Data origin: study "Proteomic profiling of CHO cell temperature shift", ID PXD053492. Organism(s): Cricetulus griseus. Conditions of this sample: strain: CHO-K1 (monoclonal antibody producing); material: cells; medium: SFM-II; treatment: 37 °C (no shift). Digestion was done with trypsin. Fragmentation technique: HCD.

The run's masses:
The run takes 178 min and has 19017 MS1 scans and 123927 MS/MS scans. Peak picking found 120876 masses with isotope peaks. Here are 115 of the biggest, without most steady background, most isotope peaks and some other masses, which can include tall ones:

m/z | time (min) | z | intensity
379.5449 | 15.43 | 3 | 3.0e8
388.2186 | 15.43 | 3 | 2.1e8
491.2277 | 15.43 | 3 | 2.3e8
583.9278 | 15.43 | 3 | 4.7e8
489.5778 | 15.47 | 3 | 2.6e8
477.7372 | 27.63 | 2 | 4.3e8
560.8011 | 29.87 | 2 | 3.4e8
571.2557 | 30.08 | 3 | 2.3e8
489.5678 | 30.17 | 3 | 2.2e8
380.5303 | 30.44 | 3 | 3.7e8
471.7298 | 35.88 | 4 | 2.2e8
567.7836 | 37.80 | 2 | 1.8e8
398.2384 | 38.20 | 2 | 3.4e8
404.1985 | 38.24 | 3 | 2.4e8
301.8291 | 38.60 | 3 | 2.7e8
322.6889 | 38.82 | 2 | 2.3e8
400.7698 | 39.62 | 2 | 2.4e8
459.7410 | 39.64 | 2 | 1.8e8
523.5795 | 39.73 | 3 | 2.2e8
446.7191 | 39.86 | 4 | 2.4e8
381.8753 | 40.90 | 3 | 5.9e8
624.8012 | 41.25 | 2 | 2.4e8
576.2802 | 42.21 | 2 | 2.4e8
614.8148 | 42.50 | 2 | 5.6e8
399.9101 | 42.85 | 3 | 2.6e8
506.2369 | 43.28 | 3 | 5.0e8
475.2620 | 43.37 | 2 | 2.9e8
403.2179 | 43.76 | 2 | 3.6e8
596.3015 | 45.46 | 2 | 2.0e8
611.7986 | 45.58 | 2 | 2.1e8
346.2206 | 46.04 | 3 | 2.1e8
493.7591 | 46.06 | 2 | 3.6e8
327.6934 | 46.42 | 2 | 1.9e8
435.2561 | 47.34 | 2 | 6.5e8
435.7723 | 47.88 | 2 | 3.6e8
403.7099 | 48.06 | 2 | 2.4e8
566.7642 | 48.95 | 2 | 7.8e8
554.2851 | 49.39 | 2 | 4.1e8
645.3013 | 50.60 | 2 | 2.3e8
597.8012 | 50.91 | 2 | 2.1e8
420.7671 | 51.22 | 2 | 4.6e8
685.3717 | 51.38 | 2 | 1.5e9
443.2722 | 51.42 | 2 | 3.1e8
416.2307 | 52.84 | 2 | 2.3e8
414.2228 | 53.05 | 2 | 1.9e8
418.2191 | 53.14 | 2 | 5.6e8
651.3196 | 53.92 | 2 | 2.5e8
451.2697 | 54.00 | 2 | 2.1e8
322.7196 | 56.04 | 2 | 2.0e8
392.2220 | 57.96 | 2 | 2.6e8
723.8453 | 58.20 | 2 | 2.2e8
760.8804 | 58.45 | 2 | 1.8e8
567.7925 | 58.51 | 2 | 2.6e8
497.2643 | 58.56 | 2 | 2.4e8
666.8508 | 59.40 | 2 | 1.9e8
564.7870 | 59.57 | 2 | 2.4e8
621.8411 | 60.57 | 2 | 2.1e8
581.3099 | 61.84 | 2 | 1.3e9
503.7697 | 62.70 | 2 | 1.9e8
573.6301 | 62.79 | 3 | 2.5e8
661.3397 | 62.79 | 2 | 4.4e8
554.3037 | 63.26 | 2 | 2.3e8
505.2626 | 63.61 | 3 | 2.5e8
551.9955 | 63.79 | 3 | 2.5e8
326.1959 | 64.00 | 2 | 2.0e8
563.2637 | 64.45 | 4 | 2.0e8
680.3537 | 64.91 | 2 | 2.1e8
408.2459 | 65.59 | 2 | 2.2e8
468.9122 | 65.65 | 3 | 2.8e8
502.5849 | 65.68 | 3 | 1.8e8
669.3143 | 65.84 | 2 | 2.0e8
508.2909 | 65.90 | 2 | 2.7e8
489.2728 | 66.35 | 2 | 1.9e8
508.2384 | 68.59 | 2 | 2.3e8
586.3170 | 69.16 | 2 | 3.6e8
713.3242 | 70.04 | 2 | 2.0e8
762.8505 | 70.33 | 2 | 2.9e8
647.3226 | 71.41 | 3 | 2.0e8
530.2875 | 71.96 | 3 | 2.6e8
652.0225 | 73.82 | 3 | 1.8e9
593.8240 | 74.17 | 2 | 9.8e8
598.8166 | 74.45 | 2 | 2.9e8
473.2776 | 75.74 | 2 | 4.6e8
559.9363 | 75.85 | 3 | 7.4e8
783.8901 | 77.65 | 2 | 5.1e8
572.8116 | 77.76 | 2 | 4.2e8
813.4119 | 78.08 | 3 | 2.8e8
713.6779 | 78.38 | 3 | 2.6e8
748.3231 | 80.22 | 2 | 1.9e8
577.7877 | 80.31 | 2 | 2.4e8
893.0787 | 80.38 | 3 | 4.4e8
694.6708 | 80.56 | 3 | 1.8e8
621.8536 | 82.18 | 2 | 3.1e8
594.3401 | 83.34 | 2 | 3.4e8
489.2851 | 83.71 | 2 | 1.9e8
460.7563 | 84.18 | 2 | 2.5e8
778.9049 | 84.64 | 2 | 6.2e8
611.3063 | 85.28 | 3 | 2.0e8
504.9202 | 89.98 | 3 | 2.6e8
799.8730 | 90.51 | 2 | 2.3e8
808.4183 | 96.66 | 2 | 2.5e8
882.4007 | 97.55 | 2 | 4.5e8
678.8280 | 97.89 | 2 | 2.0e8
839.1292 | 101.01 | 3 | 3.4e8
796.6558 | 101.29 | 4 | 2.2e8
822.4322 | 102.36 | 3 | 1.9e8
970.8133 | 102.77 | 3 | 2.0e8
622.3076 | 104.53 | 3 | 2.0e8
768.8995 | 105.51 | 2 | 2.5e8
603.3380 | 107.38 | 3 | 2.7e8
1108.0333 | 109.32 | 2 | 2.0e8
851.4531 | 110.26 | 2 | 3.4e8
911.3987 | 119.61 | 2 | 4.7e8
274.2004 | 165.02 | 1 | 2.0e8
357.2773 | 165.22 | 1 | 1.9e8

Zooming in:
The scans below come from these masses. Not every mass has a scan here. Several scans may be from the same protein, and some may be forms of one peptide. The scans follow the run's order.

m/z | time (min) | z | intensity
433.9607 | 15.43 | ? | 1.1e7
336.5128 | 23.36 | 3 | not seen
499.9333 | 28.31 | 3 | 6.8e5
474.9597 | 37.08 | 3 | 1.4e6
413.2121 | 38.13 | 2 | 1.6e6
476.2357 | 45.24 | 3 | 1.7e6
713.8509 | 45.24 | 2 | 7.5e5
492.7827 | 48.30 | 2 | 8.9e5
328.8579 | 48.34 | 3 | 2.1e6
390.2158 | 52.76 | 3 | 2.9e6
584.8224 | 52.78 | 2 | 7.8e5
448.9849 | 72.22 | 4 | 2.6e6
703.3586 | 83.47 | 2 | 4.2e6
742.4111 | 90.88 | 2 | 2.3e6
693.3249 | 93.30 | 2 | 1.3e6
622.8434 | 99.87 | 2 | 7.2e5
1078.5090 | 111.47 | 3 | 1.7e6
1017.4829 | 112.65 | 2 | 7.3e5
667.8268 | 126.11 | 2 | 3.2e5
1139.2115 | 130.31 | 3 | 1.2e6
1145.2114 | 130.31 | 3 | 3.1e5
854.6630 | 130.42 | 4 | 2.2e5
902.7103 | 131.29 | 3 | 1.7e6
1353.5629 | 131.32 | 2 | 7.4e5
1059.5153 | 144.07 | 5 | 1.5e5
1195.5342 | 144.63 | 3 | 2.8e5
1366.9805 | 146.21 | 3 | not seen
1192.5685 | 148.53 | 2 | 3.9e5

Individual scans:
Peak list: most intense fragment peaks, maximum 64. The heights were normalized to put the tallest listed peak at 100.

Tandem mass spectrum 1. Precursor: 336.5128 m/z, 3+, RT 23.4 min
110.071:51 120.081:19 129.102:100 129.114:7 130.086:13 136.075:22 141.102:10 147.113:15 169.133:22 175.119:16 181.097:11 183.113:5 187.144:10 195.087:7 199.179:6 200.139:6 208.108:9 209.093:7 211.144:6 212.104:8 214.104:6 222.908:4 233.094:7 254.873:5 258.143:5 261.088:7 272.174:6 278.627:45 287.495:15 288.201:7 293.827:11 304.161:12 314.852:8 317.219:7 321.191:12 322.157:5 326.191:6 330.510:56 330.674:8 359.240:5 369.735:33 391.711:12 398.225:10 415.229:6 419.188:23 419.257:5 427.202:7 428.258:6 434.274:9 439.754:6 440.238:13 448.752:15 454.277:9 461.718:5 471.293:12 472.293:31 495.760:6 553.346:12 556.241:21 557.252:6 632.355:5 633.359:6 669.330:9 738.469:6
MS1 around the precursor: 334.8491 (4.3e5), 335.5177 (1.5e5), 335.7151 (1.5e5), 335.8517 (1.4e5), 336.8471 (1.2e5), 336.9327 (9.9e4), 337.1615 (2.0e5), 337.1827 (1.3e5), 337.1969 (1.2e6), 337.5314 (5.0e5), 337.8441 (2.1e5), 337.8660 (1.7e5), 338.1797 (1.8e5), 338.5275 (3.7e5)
Putative peptide: QPLLHDRE
Reliability: secure
Other contenders: n/a
Protein: Lysosomal membrane ascorbate-dependent ferrireductase CYB561A3 (LOC100764433, G3II71)
Peak labels: {"y2": 304.161, "y3": 419.188, "y4": 556.241, "y4^2": 278.627, "y5": 669.330, "y6^2": 391.711, "y7^2": 440.238, "y7^3": 293.827, "b2-H2O": 208.108, "b2-NH3": 209.093, "b3-H2O": 321.191, "b4-H2O": 434.274, "p-H2O^3": 330.510, "immonium H": 110.071, "immonium R": 129.114}

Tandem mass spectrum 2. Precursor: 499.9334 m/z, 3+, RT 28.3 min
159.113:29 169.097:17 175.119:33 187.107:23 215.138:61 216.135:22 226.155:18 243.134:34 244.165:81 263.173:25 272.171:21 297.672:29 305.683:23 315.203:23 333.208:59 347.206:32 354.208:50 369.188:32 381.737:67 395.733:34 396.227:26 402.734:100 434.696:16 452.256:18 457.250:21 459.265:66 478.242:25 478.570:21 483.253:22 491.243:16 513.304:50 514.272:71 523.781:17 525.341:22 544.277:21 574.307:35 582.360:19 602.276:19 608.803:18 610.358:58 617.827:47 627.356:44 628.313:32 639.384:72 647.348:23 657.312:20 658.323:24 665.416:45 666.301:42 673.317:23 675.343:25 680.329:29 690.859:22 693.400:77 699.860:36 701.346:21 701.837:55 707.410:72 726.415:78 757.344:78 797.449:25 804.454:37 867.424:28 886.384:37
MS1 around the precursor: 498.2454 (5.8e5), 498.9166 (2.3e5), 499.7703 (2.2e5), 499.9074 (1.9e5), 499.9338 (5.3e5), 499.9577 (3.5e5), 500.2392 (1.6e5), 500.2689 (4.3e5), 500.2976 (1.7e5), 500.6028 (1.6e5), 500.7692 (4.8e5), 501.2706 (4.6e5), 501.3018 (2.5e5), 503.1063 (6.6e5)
Putative peptide: VSKQEEASGGPLAPK
Reliability: secure
Other contenders: n/a
Protein: Vasodilator-stimulated phosphoprotein (Vasp, A0A9J7JY26)
Peak labels: {"y2": 244.165, "y5": 525.341, "y5^2": 263.173, "y6": 582.360, "y7": 639.384, "y8": 726.415, "y9": 797.449, "y14^2": 699.860, "b2": 187.107, "b3": 315.203, "b6": 701.346, "y2-H2O": 226.155, "y13-H2O^2": 647.348, "y14-H2O^2": 690.859, "b2-H2O": 169.097, "a2": 159.113}
Probably co-isolated: RPDKPVPPPPPTAK/3 at m/z 499.62, with b3 369.188, y5 513.304, y6 610.358, b6 693.400, y7 707.410

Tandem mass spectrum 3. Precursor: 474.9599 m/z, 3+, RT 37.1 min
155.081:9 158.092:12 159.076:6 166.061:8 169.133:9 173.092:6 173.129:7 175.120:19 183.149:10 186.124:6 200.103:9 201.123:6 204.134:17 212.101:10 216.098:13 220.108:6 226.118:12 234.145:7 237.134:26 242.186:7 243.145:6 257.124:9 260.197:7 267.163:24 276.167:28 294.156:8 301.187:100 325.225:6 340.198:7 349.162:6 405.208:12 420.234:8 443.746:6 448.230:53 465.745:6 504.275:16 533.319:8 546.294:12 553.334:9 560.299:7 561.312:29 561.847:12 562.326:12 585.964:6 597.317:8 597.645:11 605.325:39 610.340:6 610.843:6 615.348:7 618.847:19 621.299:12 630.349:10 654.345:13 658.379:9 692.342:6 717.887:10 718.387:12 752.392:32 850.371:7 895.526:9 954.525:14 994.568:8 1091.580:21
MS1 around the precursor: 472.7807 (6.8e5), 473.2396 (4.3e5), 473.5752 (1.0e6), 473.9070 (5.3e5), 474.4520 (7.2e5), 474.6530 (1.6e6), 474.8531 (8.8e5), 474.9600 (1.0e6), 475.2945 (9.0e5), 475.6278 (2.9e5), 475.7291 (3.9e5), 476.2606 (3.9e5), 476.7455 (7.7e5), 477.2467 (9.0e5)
Putative peptide: KVLKPVQLTDPGK
Reliability: probable
Other contenders: n/a
Protein: RNA 3'-terminal phosphate cyclase-like protein (Rcl1, A0A8C2M390)
Peak labels: {"y2": 204.134, "y3": 301.187, "y6": 630.349, "y9": 954.525, "b10^2": 561.847, "y2-H2O": 186.124, "y8-H2O^2": 420.234, "b10-NH3^2": 553.334}

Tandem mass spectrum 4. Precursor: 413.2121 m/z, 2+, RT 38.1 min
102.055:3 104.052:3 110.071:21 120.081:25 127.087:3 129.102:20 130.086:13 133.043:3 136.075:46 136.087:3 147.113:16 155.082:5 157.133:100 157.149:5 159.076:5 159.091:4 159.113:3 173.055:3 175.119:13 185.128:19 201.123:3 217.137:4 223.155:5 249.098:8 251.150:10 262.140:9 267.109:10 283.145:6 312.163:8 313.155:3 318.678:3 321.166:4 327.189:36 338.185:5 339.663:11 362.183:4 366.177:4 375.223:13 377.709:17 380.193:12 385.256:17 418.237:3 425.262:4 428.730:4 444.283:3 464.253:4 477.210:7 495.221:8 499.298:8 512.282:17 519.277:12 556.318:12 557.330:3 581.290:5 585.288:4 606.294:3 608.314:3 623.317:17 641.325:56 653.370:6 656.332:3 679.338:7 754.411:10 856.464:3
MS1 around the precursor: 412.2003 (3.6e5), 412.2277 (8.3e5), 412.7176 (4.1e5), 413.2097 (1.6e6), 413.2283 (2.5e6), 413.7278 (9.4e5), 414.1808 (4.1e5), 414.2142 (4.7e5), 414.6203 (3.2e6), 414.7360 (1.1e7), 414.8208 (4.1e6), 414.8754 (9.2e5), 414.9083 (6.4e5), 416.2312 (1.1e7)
Putative peptide: DGPGNPLR
Reliability: probable
Other contenders: n/a
Protein: Ubiquitin carboxyl-terminal hydrolase 7 (Usp7, A0A8C2MFA7)
Peak labels: {"y1": 175.119, "y3": 385.256, "y4": 499.298, "y5": 556.318, "y6": 653.370, "y6^2": 327.189, "b2": 173.055, "y6-NH3^2": 318.678}

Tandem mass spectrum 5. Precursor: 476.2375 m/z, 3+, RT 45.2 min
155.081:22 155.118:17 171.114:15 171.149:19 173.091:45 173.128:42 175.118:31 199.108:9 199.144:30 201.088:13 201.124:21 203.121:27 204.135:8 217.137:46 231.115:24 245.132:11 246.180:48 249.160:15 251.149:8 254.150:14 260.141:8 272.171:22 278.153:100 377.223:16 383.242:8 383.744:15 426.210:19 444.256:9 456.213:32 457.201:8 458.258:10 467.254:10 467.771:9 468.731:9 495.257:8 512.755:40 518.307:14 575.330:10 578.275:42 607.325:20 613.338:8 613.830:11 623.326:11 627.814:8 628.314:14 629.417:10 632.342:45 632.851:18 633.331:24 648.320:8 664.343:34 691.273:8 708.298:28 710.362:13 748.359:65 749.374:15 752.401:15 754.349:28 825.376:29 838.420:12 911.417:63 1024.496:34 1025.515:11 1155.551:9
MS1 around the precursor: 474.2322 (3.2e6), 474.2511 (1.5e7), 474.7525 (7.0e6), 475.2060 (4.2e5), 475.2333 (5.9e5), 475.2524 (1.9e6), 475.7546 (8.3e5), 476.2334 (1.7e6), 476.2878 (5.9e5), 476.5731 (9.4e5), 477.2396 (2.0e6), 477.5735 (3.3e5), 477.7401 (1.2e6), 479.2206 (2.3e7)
Putative peptide: ATVMLYDDTNKR
Reliability: secure
Other contenders: n/a
Protein: Vasodilator-stimulated phosphoprotein (Vasp, A0A9J7JY26)
Peak labels: {"y1": 175.118, "y4": 518.307, "y5": 633.331, "y6": 748.359, "y7": 911.417, "y7^2": 456.213, "y8": 1024.496, "y8^2": 512.755, "y9": 1155.551, "y9^2": 578.275, "y10^2": 627.814, "b2": 173.091, "b2-H2O": 155.081, "b3-H2O": 254.150}

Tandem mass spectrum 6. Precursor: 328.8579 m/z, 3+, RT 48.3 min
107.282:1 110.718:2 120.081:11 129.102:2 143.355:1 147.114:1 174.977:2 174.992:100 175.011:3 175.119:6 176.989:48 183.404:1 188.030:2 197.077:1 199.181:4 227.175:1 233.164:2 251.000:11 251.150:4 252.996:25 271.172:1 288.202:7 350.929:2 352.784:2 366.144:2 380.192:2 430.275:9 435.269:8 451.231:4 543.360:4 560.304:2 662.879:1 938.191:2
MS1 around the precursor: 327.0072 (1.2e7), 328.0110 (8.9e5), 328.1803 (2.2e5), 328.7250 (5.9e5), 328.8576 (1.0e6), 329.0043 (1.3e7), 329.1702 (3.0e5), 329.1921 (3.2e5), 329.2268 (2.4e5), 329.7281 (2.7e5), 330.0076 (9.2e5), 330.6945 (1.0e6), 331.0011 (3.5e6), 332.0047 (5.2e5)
Putative peptide: LHEAVFLR
Reliability: secure
Other contenders: n/a
Protein: N-acyl-aliphatic-L-amino acid amidohydrolase (I79_006592, G3H892)
Peak labels: {"y1": 175.119, "y2": 288.202, "y3": 435.269, "b2": 251.150, "b3": 380.192, "b4": 451.231, "y2-NH3": 271.172, "immonium F": 120.081}

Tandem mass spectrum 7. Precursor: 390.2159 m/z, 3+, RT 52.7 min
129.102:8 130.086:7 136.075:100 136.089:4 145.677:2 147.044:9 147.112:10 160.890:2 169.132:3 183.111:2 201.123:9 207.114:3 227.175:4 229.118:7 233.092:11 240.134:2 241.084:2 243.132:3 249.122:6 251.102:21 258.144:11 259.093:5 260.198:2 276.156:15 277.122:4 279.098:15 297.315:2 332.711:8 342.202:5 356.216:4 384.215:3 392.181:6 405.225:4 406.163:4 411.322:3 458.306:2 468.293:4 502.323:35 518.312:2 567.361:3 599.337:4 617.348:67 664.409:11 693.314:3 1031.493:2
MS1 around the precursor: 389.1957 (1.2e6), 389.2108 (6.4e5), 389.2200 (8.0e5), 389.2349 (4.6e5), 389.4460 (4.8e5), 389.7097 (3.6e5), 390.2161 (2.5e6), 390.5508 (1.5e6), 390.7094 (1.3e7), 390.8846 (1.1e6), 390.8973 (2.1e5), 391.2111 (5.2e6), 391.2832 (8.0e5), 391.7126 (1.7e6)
Putative peptide: FEEVPVAHIK
Reliability: probable
Other contenders: n/a
Protein: Small ribosomal subunit protein uS11m (Mrps11, G3IHZ9)
Peak labels: {"y1": 147.112, "y2": 260.198, "y4": 468.293, "y5": 567.361, "y6": 664.409, "y6^2": 332.711, "b2": 277.122, "b3": 406.163, "y1-H2O": 129.102, "y1-NH3": 130.086, "a2": 249.122, "p-H2O^3": 384.215}

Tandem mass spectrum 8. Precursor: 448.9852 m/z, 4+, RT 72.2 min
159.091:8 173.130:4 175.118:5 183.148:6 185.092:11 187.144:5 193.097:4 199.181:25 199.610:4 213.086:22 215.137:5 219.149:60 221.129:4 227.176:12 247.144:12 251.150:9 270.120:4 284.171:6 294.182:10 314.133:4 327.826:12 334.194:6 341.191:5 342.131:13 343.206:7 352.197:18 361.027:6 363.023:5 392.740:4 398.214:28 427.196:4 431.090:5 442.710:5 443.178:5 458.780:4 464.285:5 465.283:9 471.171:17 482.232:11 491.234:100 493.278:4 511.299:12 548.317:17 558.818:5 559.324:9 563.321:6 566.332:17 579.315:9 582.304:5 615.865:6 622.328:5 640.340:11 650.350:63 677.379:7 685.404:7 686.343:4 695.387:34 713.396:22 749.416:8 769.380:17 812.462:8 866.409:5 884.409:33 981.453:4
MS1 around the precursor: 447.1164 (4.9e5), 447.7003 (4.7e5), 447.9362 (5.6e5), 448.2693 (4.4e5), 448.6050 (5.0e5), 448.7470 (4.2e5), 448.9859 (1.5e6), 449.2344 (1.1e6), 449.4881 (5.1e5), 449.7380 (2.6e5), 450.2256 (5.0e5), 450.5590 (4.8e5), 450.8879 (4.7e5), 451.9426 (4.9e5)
Putative peptide: TIHLTFVPDEEIGGHK
Reliability: secure
Other contenders: n/a
Protein: N-acyl-aliphatic-L-amino acid amidohydrolase (I79_006592, G3H892)
Peak labels: {"y2": 284.171, "y3": 341.191, "y4": 398.214, "y4^2": 199.610, "y5": 511.299, "y6": 640.340, "y7": 769.380, "y8": 884.409, "y8^2": 442.710, "y9": 981.453, "y9^2": 491.234, "y9^3": 327.826, "b2": 215.137, "b3": 352.197, "b4": 465.283, "b5": 566.332, "b6": 713.396, "b7": 812.462, "y6-H2O": 622.328, "y8-H2O": 866.409, "y9-H2O^2": 482.232, "b5-H2O": 548.317, "b6-H2O": 695.387, "a2": 187.144, "a6": 685.404, "internal-PD-CO": 185.092, "internal-PD": 213.086, "internal-FV-CO": 219.149, "internal-FV": 247.144, "internal-IH": 251.150, "internal-PDE": 342.131, "internal-PDEE": 471.171}

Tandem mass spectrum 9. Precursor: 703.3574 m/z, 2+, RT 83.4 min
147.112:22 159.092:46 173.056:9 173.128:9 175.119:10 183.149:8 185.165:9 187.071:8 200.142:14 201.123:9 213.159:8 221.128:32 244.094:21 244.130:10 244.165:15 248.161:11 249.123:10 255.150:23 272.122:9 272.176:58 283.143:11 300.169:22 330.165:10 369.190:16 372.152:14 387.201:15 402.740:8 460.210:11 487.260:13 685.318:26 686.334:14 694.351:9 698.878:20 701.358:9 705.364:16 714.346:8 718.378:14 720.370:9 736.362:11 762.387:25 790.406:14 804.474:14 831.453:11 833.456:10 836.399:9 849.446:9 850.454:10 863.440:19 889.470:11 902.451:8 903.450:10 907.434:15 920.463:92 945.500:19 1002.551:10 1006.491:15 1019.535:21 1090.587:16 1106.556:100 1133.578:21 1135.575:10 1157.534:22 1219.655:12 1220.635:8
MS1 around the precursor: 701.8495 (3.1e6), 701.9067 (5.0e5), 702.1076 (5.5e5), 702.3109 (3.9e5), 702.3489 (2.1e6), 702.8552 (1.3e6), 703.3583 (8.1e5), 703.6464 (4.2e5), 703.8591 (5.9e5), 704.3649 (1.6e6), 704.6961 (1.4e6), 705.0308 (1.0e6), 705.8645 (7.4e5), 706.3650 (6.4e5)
Putative peptide: WLSVGTGPQAFSR
Reliability: probable
Other contenders: n/a
Protein: Vasodilator-stimulated phosphoprotein (Vasp, A0A9J7JY26)
Peak labels: {"y1": 175.119, "y6": 705.364, "y7": 762.387, "y8": 863.440, "y9": 920.463, "y10": 1019.535, "y11": 1106.556, "y12": 1219.655, "b2": 300.169, "b3": 387.201, "b7": 701.358, "y9-H2O": 902.451, "b3-H2O": 369.190, "a2": 272.176, "p-H2O^2": 694.351, "internal-LS-CO": 173.128, "internal-LS": 201.123, "internal-SVG": 244.130, "immonium W": 159.092}

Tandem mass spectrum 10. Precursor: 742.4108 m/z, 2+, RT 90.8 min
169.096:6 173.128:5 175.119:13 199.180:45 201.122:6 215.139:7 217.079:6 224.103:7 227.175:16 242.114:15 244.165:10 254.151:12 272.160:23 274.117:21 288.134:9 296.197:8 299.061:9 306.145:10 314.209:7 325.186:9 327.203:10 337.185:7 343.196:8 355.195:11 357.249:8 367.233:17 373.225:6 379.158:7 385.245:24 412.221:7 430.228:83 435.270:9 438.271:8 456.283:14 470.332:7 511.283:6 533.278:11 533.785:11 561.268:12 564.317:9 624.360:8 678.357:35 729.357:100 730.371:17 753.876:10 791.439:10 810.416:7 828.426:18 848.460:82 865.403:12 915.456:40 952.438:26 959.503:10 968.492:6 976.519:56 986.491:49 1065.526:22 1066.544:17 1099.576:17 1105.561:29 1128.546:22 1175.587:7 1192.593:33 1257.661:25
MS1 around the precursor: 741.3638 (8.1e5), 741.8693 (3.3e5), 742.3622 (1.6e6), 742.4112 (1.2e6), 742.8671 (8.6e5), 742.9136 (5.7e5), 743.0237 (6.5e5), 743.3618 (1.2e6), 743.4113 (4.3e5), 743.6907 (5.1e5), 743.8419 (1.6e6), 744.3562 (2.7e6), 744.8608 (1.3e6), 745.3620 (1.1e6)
Putative peptide: LISALASVPAMPGEK
Reliability: secure
Other contenders: n/a
Protein: N-acyl-aliphatic-L-amino acid amidohydrolase (I79_006592, G3H892)
Peak labels: {"y4": 430.228, "y5": 561.268, "y7": 729.357, "y8": 828.426, "y9": 915.456, "y10": 986.491, "y11": 1099.576, "b2": 227.175, "b3": 314.209, "b4": 385.245, "y4-H2O": 412.221, "y8-H2O": 810.416, "y10-H2O": 968.492, "b3-H2O": 296.197, "b4-H2O": 367.233, "a2": 199.180, "a4": 357.249, "internal-PA": 169.096, "internal-IS-CO": 173.128, "internal-IS": 201.122, "internal-ISA-H2O": 254.151, "internal-ISA": 272.160, "internal-SALA": 343.196, "internal-ASVP": 355.195}
Probably co-isolated: GSFSEQGINEFLR/2 at m/z 742.36, with y1 175.119, b4 379.158, y3 435.270, y5 678.357, y6 791.439, y7 848.460, y8 976.519, y9 1105.561, y10 1192.593

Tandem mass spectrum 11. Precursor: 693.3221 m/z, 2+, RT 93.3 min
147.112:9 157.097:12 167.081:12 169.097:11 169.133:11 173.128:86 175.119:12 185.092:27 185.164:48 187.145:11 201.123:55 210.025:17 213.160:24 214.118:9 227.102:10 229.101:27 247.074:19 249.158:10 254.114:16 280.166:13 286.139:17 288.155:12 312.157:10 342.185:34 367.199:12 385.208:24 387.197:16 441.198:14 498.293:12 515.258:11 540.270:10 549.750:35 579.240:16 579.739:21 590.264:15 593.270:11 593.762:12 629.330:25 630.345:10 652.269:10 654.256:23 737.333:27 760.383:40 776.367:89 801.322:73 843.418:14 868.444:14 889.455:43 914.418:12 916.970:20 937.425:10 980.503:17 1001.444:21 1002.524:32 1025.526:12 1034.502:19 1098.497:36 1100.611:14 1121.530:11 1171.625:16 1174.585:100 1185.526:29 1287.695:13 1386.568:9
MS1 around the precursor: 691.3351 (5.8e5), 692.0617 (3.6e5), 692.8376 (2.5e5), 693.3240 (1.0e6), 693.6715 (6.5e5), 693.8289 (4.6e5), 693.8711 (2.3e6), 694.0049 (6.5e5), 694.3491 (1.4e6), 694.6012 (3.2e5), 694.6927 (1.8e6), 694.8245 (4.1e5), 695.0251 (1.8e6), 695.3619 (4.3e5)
Putative peptide: SISPSIFGGMDM[+15.9949]K
Reliability: uncertain
Other contenders: SISPSIFGGM[+15.9949]DMK (uncertain)
The site of the modification is ambiguous.
Protein: DNA replication licensing factor MCM5 (Mcm5, A0A9J7FTT2)
Peak labels (first sequence): {"y1": 147.112, "y6": 654.256, "y7": 801.322, "y8": 914.418, "y9": 1001.444, "y10": 1098.497, "y10^2": 549.750, "y11": 1185.526, "y11^2": 593.270, "b2": 201.123, "b3": 288.155, "b4": 385.208, "y10-CH4SO": 1034.502, "y11-CH4SO": 1121.530, "b4-H2O": 367.199, "a2": 173.128}
Probably co-isolated: VLGDLIFNQPDR/2 at m/z 693.87, with y1 175.119, b2 213.160, y3 387.197, b5 498.293, y4 515.258, y6 776.367, y7 889.455, y10 1174.585

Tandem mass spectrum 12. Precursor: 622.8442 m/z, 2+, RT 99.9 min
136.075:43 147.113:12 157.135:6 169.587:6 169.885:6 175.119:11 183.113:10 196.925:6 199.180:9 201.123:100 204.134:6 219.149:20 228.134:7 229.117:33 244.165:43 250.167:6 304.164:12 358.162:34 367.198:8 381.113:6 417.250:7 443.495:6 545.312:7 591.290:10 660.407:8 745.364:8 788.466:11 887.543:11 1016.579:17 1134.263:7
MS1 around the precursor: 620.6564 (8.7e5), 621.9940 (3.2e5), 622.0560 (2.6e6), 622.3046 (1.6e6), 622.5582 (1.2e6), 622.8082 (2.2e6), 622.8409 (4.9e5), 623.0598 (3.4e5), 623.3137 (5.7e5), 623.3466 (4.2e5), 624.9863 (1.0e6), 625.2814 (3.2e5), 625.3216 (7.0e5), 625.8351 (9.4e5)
Putative peptide: DIEVQGFVIPK
Reliability: secure
Other contenders: n/a
Protein: Cytochrome P450 (LOC100750508, G3I0F2)
Peak labels: {"y1": 147.113, "y2": 244.165, "y6": 660.407, "y7": 788.466, "y8": 887.543, "y9": 1016.579, "b2": 229.117, "b3": 358.162, "a2": 201.123, "internal-VQ": 228.134, "internal-GFV": 304.164, "internal-GFVI": 417.250}

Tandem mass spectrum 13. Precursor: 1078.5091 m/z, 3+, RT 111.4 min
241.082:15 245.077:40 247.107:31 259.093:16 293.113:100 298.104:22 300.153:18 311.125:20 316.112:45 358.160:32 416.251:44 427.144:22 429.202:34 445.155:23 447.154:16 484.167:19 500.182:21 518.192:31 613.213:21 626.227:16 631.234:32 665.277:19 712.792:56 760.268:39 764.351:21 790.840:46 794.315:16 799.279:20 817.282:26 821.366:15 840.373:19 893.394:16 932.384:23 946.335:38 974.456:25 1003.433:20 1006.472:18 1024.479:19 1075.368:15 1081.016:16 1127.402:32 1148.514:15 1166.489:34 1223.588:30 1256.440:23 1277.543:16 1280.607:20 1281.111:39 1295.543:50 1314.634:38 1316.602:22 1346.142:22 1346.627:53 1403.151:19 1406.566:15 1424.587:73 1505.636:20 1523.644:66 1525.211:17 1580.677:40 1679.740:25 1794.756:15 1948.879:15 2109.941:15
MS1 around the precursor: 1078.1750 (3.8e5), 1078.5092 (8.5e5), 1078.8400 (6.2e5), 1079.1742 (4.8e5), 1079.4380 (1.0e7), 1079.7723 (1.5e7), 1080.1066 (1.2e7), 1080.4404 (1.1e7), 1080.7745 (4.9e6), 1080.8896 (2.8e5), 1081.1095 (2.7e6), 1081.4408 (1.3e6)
Putative peptide: ALDELMDGDIIVFQ[+0.9840]KDDPENDNSELPTAK
Reliability: favoured
Other contenders: n/a
Protein: Ubiquitin carboxyl-terminal hydrolase 7 (Usp7, A0A8C2MFA7), if the peptide is right
Peak labels: {"y4": 416.251, "y12": 1314.634, "y17": 1948.879, "y18^2": 1024.479, "y19^2": 1081.016, "y22^2": 1223.588, "y23^2": 1281.111, "y24^2": 1346.627, "y25^2": 1403.151, "y27^2": 1525.211, "b3": 300.153, "b4": 429.202}

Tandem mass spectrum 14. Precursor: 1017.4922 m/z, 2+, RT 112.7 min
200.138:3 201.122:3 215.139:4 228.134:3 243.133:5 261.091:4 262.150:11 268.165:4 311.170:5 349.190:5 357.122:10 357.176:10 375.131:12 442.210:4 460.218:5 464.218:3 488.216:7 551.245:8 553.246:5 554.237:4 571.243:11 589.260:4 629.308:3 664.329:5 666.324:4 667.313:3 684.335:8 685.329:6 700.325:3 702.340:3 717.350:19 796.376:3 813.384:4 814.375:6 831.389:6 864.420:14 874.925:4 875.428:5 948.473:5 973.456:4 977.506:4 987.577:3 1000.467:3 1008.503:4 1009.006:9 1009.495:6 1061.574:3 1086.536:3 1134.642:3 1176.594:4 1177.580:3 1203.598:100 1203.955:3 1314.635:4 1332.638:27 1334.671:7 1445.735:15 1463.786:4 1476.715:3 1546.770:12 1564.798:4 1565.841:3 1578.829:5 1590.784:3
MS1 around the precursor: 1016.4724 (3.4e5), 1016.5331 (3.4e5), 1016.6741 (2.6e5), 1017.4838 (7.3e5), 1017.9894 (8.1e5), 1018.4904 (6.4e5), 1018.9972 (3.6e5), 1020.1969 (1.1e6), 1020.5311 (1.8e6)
Putative peptide: EMNLTLEPEIFPAATDSR
Reliability: secure
Other contenders: n/a
Protein: N-acyl-aliphatic-L-amino acid amidohydrolase (I79_006592, G3H892)
Peak labels: {"y2": 262.150, "y7": 717.350, "y8": 864.420, "y9": 977.506, "y11": 1203.598, "y12": 1332.638, "y13": 1445.735, "y14": 1546.770, "b2": 261.091, "b3": 375.131, "b4": 488.216, "b5": 589.260, "b6": 702.340, "b7": 831.389, "y4-H2O": 460.218, "y7-NH3": 700.325, "y12-H2O": 1314.635, "b3-H2O": 357.122, "b6-H2O": 684.335, "b7-H2O": 813.384, "internal-NL-CO": 200.138, "internal-LT": 215.139, "internal-NL": 228.134, "internal-LE": 243.133}

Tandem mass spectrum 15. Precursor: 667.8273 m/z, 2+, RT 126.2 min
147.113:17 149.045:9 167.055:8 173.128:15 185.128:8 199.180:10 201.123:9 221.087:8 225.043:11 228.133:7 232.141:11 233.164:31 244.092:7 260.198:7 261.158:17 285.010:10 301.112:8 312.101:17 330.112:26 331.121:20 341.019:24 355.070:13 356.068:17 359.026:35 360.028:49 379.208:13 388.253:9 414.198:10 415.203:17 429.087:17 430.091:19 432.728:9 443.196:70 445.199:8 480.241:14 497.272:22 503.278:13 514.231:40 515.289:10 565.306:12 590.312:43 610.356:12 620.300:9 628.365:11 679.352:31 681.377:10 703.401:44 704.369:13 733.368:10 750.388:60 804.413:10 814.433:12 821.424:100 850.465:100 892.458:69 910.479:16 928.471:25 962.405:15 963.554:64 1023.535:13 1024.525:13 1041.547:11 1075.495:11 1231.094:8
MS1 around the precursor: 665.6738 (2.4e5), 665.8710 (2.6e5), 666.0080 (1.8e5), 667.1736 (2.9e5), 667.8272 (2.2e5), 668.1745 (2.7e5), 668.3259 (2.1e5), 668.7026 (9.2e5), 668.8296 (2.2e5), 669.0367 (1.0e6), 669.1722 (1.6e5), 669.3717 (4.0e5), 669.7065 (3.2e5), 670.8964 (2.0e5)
Putative peptide: C[+39.9949]SVLAAANSVFGR
Reliability: favoured
Other contenders: n/a
Protein: DNA replication licensing factor MCM5 (Mcm5, A0A9J7FTT2), if the peptide is right
Peak labels: {"y2": 232.141, "y3": 379.208, "y5": 565.306, "y6": 679.352, "y7": 750.388, "y8": 821.424, "y9": 892.458, "y10^2": 503.278, "b3": 330.112, "b4": 443.196, "b5": 514.231, "y7-NH3": 733.368, "b3-H2O": 312.101, "a4": 415.203}

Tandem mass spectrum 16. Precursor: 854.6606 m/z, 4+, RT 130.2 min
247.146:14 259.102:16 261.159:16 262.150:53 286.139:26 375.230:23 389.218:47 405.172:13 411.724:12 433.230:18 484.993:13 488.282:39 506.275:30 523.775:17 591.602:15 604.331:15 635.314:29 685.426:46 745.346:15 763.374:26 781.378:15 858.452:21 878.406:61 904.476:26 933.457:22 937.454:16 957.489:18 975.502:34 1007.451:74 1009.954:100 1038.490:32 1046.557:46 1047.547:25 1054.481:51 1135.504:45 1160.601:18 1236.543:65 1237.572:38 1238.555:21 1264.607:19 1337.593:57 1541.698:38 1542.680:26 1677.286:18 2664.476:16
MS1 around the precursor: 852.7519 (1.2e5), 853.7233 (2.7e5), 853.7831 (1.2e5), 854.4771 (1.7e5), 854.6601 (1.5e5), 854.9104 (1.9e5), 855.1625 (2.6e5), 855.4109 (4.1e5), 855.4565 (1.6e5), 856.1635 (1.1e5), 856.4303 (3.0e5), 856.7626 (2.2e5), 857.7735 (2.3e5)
Putative peptide: LFQVSTLDAALSGNLSGAEGFTTQEDQEMLSR
Reliability: secure
Other contenders: n/a
Protein: DNA replication licensing factor MCM5 (Mcm5, A0A9J7FTT2)
Peak labels: {"y2": 262.150, "y3": 375.230, "y4": 506.275, "y5": 635.314, "y6": 763.374, "y7": 878.406, "y8": 1007.451, "y9": 1135.504, "y10": 1236.543, "y11": 1337.593, "y13": 1541.698, "b2": 261.159, "b3": 389.218, "b4": 488.282, "b8": 904.476, "b9": 975.502, "b10": 1046.557, "b9-H2O": 957.489, "internal-SGN": 259.102}

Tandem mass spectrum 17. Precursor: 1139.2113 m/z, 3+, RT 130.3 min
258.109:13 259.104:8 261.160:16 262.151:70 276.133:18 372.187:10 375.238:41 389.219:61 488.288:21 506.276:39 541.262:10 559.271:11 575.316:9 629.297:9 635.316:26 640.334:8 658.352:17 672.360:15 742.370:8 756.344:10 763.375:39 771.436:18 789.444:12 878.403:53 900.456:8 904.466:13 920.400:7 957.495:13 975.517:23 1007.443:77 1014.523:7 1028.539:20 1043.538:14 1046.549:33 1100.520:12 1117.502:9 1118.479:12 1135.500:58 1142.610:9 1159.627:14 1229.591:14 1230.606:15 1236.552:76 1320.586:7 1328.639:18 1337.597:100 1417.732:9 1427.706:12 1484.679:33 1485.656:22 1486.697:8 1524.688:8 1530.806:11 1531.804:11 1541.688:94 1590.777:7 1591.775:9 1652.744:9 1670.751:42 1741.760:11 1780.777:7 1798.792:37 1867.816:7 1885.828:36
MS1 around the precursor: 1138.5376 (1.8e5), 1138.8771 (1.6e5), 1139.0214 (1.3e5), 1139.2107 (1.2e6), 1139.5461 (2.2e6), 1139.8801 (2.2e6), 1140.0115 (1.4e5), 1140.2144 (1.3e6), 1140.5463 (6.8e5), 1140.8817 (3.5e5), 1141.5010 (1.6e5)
The same neutral mass as scan 16, in a different charge state and at about the same time. The peaks in common include scan 16's y5, y6, y7, y8, y9, y10, y11 and y13.
Putative peptide: LFQVSTLDAALSGNLSGAEGFTTQEDQEMLSR
Reliability: secure
Other contenders: n/a
Protein: DNA replication licensing factor MCM5 (Mcm5, A0A9J7FTT2)
Peak labels: {"y2": 262.151, "y3": 375.238, "y4": 506.276, "y5": 635.316, "y6": 763.375, "y7": 878.403, "y8": 1007.443, "y9": 1135.500, "y10": 1236.552, "y11": 1337.597, "y12": 1484.679, "y13": 1541.688, "y14": 1670.751, "y15": 1741.760, "y16": 1798.792, "y17": 1885.828, "b2": 261.160, "b3": 389.219, "b4": 488.288, "b5": 575.316, "b7": 789.444, "b8": 904.466, "b9": 975.517, "b10": 1046.549, "b11": 1159.627, "b14": 1417.732, "b15": 1530.806, "y9-H2O": 1117.502, "y9-NH3": 1118.479, "y11-NH3": 1320.586, "y14-H2O": 1652.744, "y16-H2O": 1780.777, "y17-H2O": 1867.816, "b3-NH3": 372.187, "b6-H2O": 658.352, "b7-H2O": 771.436, "b9-H2O": 957.495, "b10-H2O": 1028.539, "b11-NH3": 1142.610, "internal-QE": 258.109, "internal-SGN": 259.104, "internal-FQ": 276.133, "b15+i": 1531.804}

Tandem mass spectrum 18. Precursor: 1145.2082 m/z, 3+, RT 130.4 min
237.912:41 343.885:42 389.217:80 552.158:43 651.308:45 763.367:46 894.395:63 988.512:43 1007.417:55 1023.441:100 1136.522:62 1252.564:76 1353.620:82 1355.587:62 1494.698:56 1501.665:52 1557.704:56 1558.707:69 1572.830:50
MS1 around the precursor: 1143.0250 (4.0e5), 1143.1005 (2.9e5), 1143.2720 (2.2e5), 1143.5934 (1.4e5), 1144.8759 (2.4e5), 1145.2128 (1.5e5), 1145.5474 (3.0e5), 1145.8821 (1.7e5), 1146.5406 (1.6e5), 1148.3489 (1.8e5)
Putative peptide: LFQVSTLDAALSGN[+0.9840]LSGAEGFTTQEDQEM[+15.9949]LSR at M+1
Reliability: outside chance
Other contenders: LFQVSTLDAALSGNLSGAEGFTTQEDQEM[+15.9949]LSR at M+2 (outside chance)
A deamidated peptide is hard to tell from a heavier isotope of the unmodified one.
Protein: DNA replication licensing factor MCM5 (Mcm5, A0A9J7FTT2), if the peptide is right
Peak labels (first sequence): {"y5": 651.308, "y7": 894.395, "y8": 1023.441, "y10": 1252.564, "y11": 1353.620, "y13": 1557.704, "b3": 389.217, "y13+i": 1558.707}

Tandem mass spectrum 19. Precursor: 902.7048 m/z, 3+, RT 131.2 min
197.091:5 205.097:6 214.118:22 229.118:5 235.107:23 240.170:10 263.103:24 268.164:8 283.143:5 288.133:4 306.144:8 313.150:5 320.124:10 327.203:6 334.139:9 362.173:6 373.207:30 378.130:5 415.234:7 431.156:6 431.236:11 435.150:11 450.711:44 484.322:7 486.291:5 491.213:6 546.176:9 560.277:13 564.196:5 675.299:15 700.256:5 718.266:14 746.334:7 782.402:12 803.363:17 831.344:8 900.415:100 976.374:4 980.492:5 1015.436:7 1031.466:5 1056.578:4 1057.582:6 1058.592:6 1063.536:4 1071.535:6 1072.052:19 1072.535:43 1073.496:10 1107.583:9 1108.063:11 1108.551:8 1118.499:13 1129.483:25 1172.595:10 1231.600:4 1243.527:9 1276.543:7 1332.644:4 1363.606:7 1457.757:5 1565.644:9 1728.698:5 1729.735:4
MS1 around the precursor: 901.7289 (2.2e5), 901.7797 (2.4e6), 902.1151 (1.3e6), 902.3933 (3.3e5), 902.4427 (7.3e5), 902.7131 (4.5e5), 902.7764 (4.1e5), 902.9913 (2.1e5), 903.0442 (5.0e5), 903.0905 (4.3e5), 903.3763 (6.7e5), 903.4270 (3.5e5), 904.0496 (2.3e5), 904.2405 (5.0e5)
Putative peptide: [+42.0106]-SGFDDPGIFYSDSFGGDPGADEGQAR
Reliability: probable
Other contenders: n/a
Protein: DNA replication licensing factor MCM5 (Mcm5, A0A9J7FTT2)
Peak labels: {"y4": 431.236, "y5": 560.277, "y6": 675.299, "y7": 746.334, "y8": 803.363, "y9": 900.415, "y9^2": 450.711, "y10": 1015.436, "y12": 1129.483, "y13": 1276.543, "y16": 1565.644, "y17": 1728.698, "b3": 334.139, "b5": 564.196, "b7": 718.266, "b8": 831.344, "b4-H2O": 431.156, "b5-H2O": 546.176, "b7-H2O": 700.256, "a3": 306.144, "internal-GF": 205.097, "internal-SF": 235.107, "internal-PGI": 268.164, "internal-GFD": 320.124, "internal-FDD": 378.130, "internal-PGIF": 415.234, "internal-GFDD": 435.150}
Probably co-isolated: DFVEAPSQMLENWVWEKEPLVR/3 at m/z 901.44, with b2 263.103, b3 362.173, y4 484.322, b4 491.213, y8 1056.578

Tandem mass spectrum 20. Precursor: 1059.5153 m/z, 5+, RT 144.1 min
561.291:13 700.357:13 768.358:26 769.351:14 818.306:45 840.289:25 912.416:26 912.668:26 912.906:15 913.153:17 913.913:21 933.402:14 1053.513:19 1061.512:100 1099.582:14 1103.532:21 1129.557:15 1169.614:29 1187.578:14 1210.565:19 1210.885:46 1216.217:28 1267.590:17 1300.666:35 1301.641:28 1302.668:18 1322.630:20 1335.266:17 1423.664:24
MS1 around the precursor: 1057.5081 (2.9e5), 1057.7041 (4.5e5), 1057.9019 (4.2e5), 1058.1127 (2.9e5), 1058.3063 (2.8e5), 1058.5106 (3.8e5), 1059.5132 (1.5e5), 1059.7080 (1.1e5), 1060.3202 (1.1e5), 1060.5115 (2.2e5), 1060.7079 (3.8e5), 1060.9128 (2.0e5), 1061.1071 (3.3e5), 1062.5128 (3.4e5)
Putative peptide: unknown

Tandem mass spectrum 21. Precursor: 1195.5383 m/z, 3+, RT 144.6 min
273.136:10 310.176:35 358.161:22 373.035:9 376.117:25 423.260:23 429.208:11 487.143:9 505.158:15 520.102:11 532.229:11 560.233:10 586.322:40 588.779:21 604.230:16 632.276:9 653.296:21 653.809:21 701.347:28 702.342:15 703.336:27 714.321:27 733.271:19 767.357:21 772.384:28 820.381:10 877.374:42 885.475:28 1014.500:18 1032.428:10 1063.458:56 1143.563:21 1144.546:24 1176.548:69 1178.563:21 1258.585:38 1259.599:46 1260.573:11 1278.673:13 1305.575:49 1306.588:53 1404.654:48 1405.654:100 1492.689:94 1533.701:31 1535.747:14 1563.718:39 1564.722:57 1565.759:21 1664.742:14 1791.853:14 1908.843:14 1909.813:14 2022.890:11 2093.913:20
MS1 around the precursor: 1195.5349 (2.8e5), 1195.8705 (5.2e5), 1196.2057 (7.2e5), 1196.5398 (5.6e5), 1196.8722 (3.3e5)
Putative peptide: HYNLGEYWIEVEMEDLASFDEELADYLYK
Reliability: secure
Other contenders: n/a
Protein: DNA replication licensing factor MCM5 (Mcm5, A0A9J7FTT2)
Peak labels: {"y2": 310.176, "y3": 423.260, "y4": 586.322, "y5": 701.347, "y6": 772.384, "y7": 885.475, "y8": 1014.500, "y9": 1143.563, "y10": 1258.585, "y11": 1405.654, "y11^2": 703.336, "y12": 1492.689, "y13": 1563.718, "y15": 1791.853, "b6": 714.321, "b7": 877.374, "b8": 1063.458, "b8^2": 532.229, "b9": 1176.548, "b9^2": 588.779, "b10": 1305.575, "b10^2": 653.296, "b11": 1404.654, "b12": 1533.701, "b12^2": 767.357, "b13": 1664.742, "b15": 1908.843, "a2": 273.136, "internal-EVE": 358.161, "internal-MED": 376.117, "internal-EMED": 505.158, "y10+i": 1259.599, "b10+i": 1306.588, "y13+i": 1564.722}

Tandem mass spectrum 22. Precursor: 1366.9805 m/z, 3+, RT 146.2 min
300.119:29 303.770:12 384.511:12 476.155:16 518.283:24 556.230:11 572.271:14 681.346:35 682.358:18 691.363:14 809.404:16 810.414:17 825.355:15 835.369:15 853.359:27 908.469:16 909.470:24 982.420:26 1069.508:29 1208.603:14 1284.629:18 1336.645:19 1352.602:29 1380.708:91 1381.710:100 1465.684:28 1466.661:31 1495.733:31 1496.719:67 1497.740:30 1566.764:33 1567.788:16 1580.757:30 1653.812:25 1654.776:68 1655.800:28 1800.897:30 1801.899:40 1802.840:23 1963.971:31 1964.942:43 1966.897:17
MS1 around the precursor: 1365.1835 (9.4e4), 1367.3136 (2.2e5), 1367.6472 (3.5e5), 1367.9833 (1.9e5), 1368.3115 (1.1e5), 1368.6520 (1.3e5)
Putative peptide: EQPSDPQAEQELINSIEQVYFSADPFDIVQYELEK
Reliability: probable
Other contenders: n/a
Protein: Coiled-coil domain-containing protein 132 (Vps50, G3GXH9)
Peak labels: {"y4": 518.283, "y5": 681.346, "y6": 809.404, "y7": 908.469, "y11": 1380.708, "y12": 1495.733, "y13": 1566.764, "y14": 1653.812, "y15": 1800.897, "y16": 1963.971, "b8": 853.359, "b9": 982.420, "b12": 1352.602, "b13": 1465.684, "y20-NH3^2": 1208.603, "b8-H2O": 835.369, "internal-PSD": 300.119, "y11+i": 1381.710, "y15+i": 1801.899}

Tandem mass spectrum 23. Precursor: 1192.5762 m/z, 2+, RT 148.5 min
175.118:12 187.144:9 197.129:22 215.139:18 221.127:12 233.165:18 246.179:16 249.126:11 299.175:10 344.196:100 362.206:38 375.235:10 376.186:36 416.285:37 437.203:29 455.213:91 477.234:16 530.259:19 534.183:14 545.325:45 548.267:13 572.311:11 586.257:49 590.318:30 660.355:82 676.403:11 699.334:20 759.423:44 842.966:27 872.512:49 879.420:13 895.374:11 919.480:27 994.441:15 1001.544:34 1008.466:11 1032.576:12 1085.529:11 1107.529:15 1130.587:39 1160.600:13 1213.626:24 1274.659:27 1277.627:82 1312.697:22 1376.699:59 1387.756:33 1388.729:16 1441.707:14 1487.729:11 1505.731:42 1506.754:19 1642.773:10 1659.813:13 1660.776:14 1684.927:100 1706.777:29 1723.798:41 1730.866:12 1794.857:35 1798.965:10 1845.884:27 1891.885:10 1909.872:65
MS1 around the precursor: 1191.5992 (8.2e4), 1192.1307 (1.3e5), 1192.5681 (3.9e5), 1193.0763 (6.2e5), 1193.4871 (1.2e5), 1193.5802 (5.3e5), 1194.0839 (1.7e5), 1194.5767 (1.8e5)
Putative peptide: LTFIDMEGSGFSGDLESLRGPR
Reliability: probable
Other contenders: n/a
Protein: Collagen alpha-1(XVIII) chain (Col18a1, A0A9J7F3E7)
Peak labels: {"y1": 175.118, "y17": 1794.857, "y18": 1909.872, "y20^2": 1085.529, "b2": 215.139, "b3": 362.206, "b5": 590.318, "b9": 994.441, "y18-H2O": 1891.885, "b2-H2O": 197.129, "b3-H2O": 344.196, "b5-H2O": 572.311, "a2": 187.144, "internal-FID": 376.186, "internal-TFID": 477.234}

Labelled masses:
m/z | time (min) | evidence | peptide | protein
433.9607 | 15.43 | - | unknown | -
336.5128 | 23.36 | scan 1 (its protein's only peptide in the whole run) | QPLLHDRE | Lysosomal membrane ascorbate-dependent ferrireductase CYB561A3 (G3II71) (rests on one peptide)
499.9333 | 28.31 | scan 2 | VSKQEEASGGPLAPK | Vasp
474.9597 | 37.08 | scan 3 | KVLKPVQLTDPGK | Rcl1
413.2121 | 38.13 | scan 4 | DGPGNPLR | Usp7
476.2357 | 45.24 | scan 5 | ATVMLYDDTNKR | Vasp
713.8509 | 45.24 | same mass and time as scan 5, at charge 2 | ATVMLYDDTNKR | Vasp
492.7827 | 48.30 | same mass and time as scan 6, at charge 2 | LHEAVFLR | N-acyl-aliphatic-L-amino acid amidohydrolase (G3H892)
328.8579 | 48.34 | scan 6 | LHEAVFLR | N-acyl-aliphatic-L-amino acid amidohydrolase (G3H892)
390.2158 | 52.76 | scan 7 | FEEVPVAHIK | Mrps11
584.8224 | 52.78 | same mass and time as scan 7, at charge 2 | FEEVPVAHIK | Mrps11
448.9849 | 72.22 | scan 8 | TIHLTFVPDEEIGGHK | N-acyl-aliphatic-L-amino acid amidohydrolase (G3H892)
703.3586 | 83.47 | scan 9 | WLSVGTGPQAFSR | Vasp
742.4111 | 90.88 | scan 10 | LISALASVPAMPGEK | N-acyl-aliphatic-L-amino acid amidohydrolase (G3H892)
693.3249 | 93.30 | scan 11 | SISPSIFGGMDM[+15.9949]K (site uncertain) | Mcm5
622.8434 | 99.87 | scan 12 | DIEVQGFVIPK | Cytochrome P450 (G3I0F2)
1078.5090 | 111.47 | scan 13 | ALDELMDGDIIVFQ[+0.9840]KDDPENDNSELPTAK (uncertain) | Usp7, if the peptide is right
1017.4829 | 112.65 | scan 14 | EMNLTLEPEIFPAATDSR | N-acyl-aliphatic-L-amino acid amidohydrolase (G3H892)
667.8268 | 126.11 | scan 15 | C[+39.9949]SVLAAANSVFGR (uncertain) | Mcm5, if the peptide is right
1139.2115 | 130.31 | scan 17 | LFQVSTLDAALSGNLSGAEGFTTQEDQEMLSR | Mcm5
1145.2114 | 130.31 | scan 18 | LFQVSTLDAALSGN[+0.9840]LSGAEGFTTQEDQEM[+15.9949]LSR at M+1 (only a guess) | Mcm5, if the peptide is right
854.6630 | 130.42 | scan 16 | LFQVSTLDAALSGNLSGAEGFTTQEDQEMLSR | Mcm5
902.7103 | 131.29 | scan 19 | [+42.0106]-SGFDDPGIFYSDSFGGDPGADEGQAR | Mcm5
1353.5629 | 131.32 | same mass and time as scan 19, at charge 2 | [+42.0106]-SGFDDPGIFYSDSFGGDPGADEGQAR | Mcm5
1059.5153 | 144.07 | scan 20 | unknown | -
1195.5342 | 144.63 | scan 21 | HYNLGEYWIEVEMEDLASFDEELADYLYK | Mcm5
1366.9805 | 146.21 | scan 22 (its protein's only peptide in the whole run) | EQPSDPQAEQELINSIEQVYFSADPFDIVQYELEK | Vps50 (rests on one peptide)
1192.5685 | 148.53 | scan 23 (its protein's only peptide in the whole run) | LTFIDMEGSGFSGDLESLRGPR | Col18a1 (rests on one peptide)

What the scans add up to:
- Scans 2, 5 and 9: 3 peptides of Vasodilator-stimulated phosphoprotein (Vasp, A0A9J7JY26). These scans cover residues 11-35 and 233-247 of its 375 residues.
- Scans 6, 8, 10 and 14: 4 peptides of N-acyl-aliphatic-L-amino acid amidohydrolase (I79_006592, G3H892). These scans cover residues 138-153, 317-334, 363-370 and 378-392 of its 392 residues.
- Scans 11, 16, 17, 19 and 21: 4 peptides of DNA replication licensing factor MCM5 (Mcm5, A0A9J7FTT2). These scans cover residues 37-62, 97-125, 373-385 and 678-709 of its 769 residues. Scans 15 and 18 may belong here too.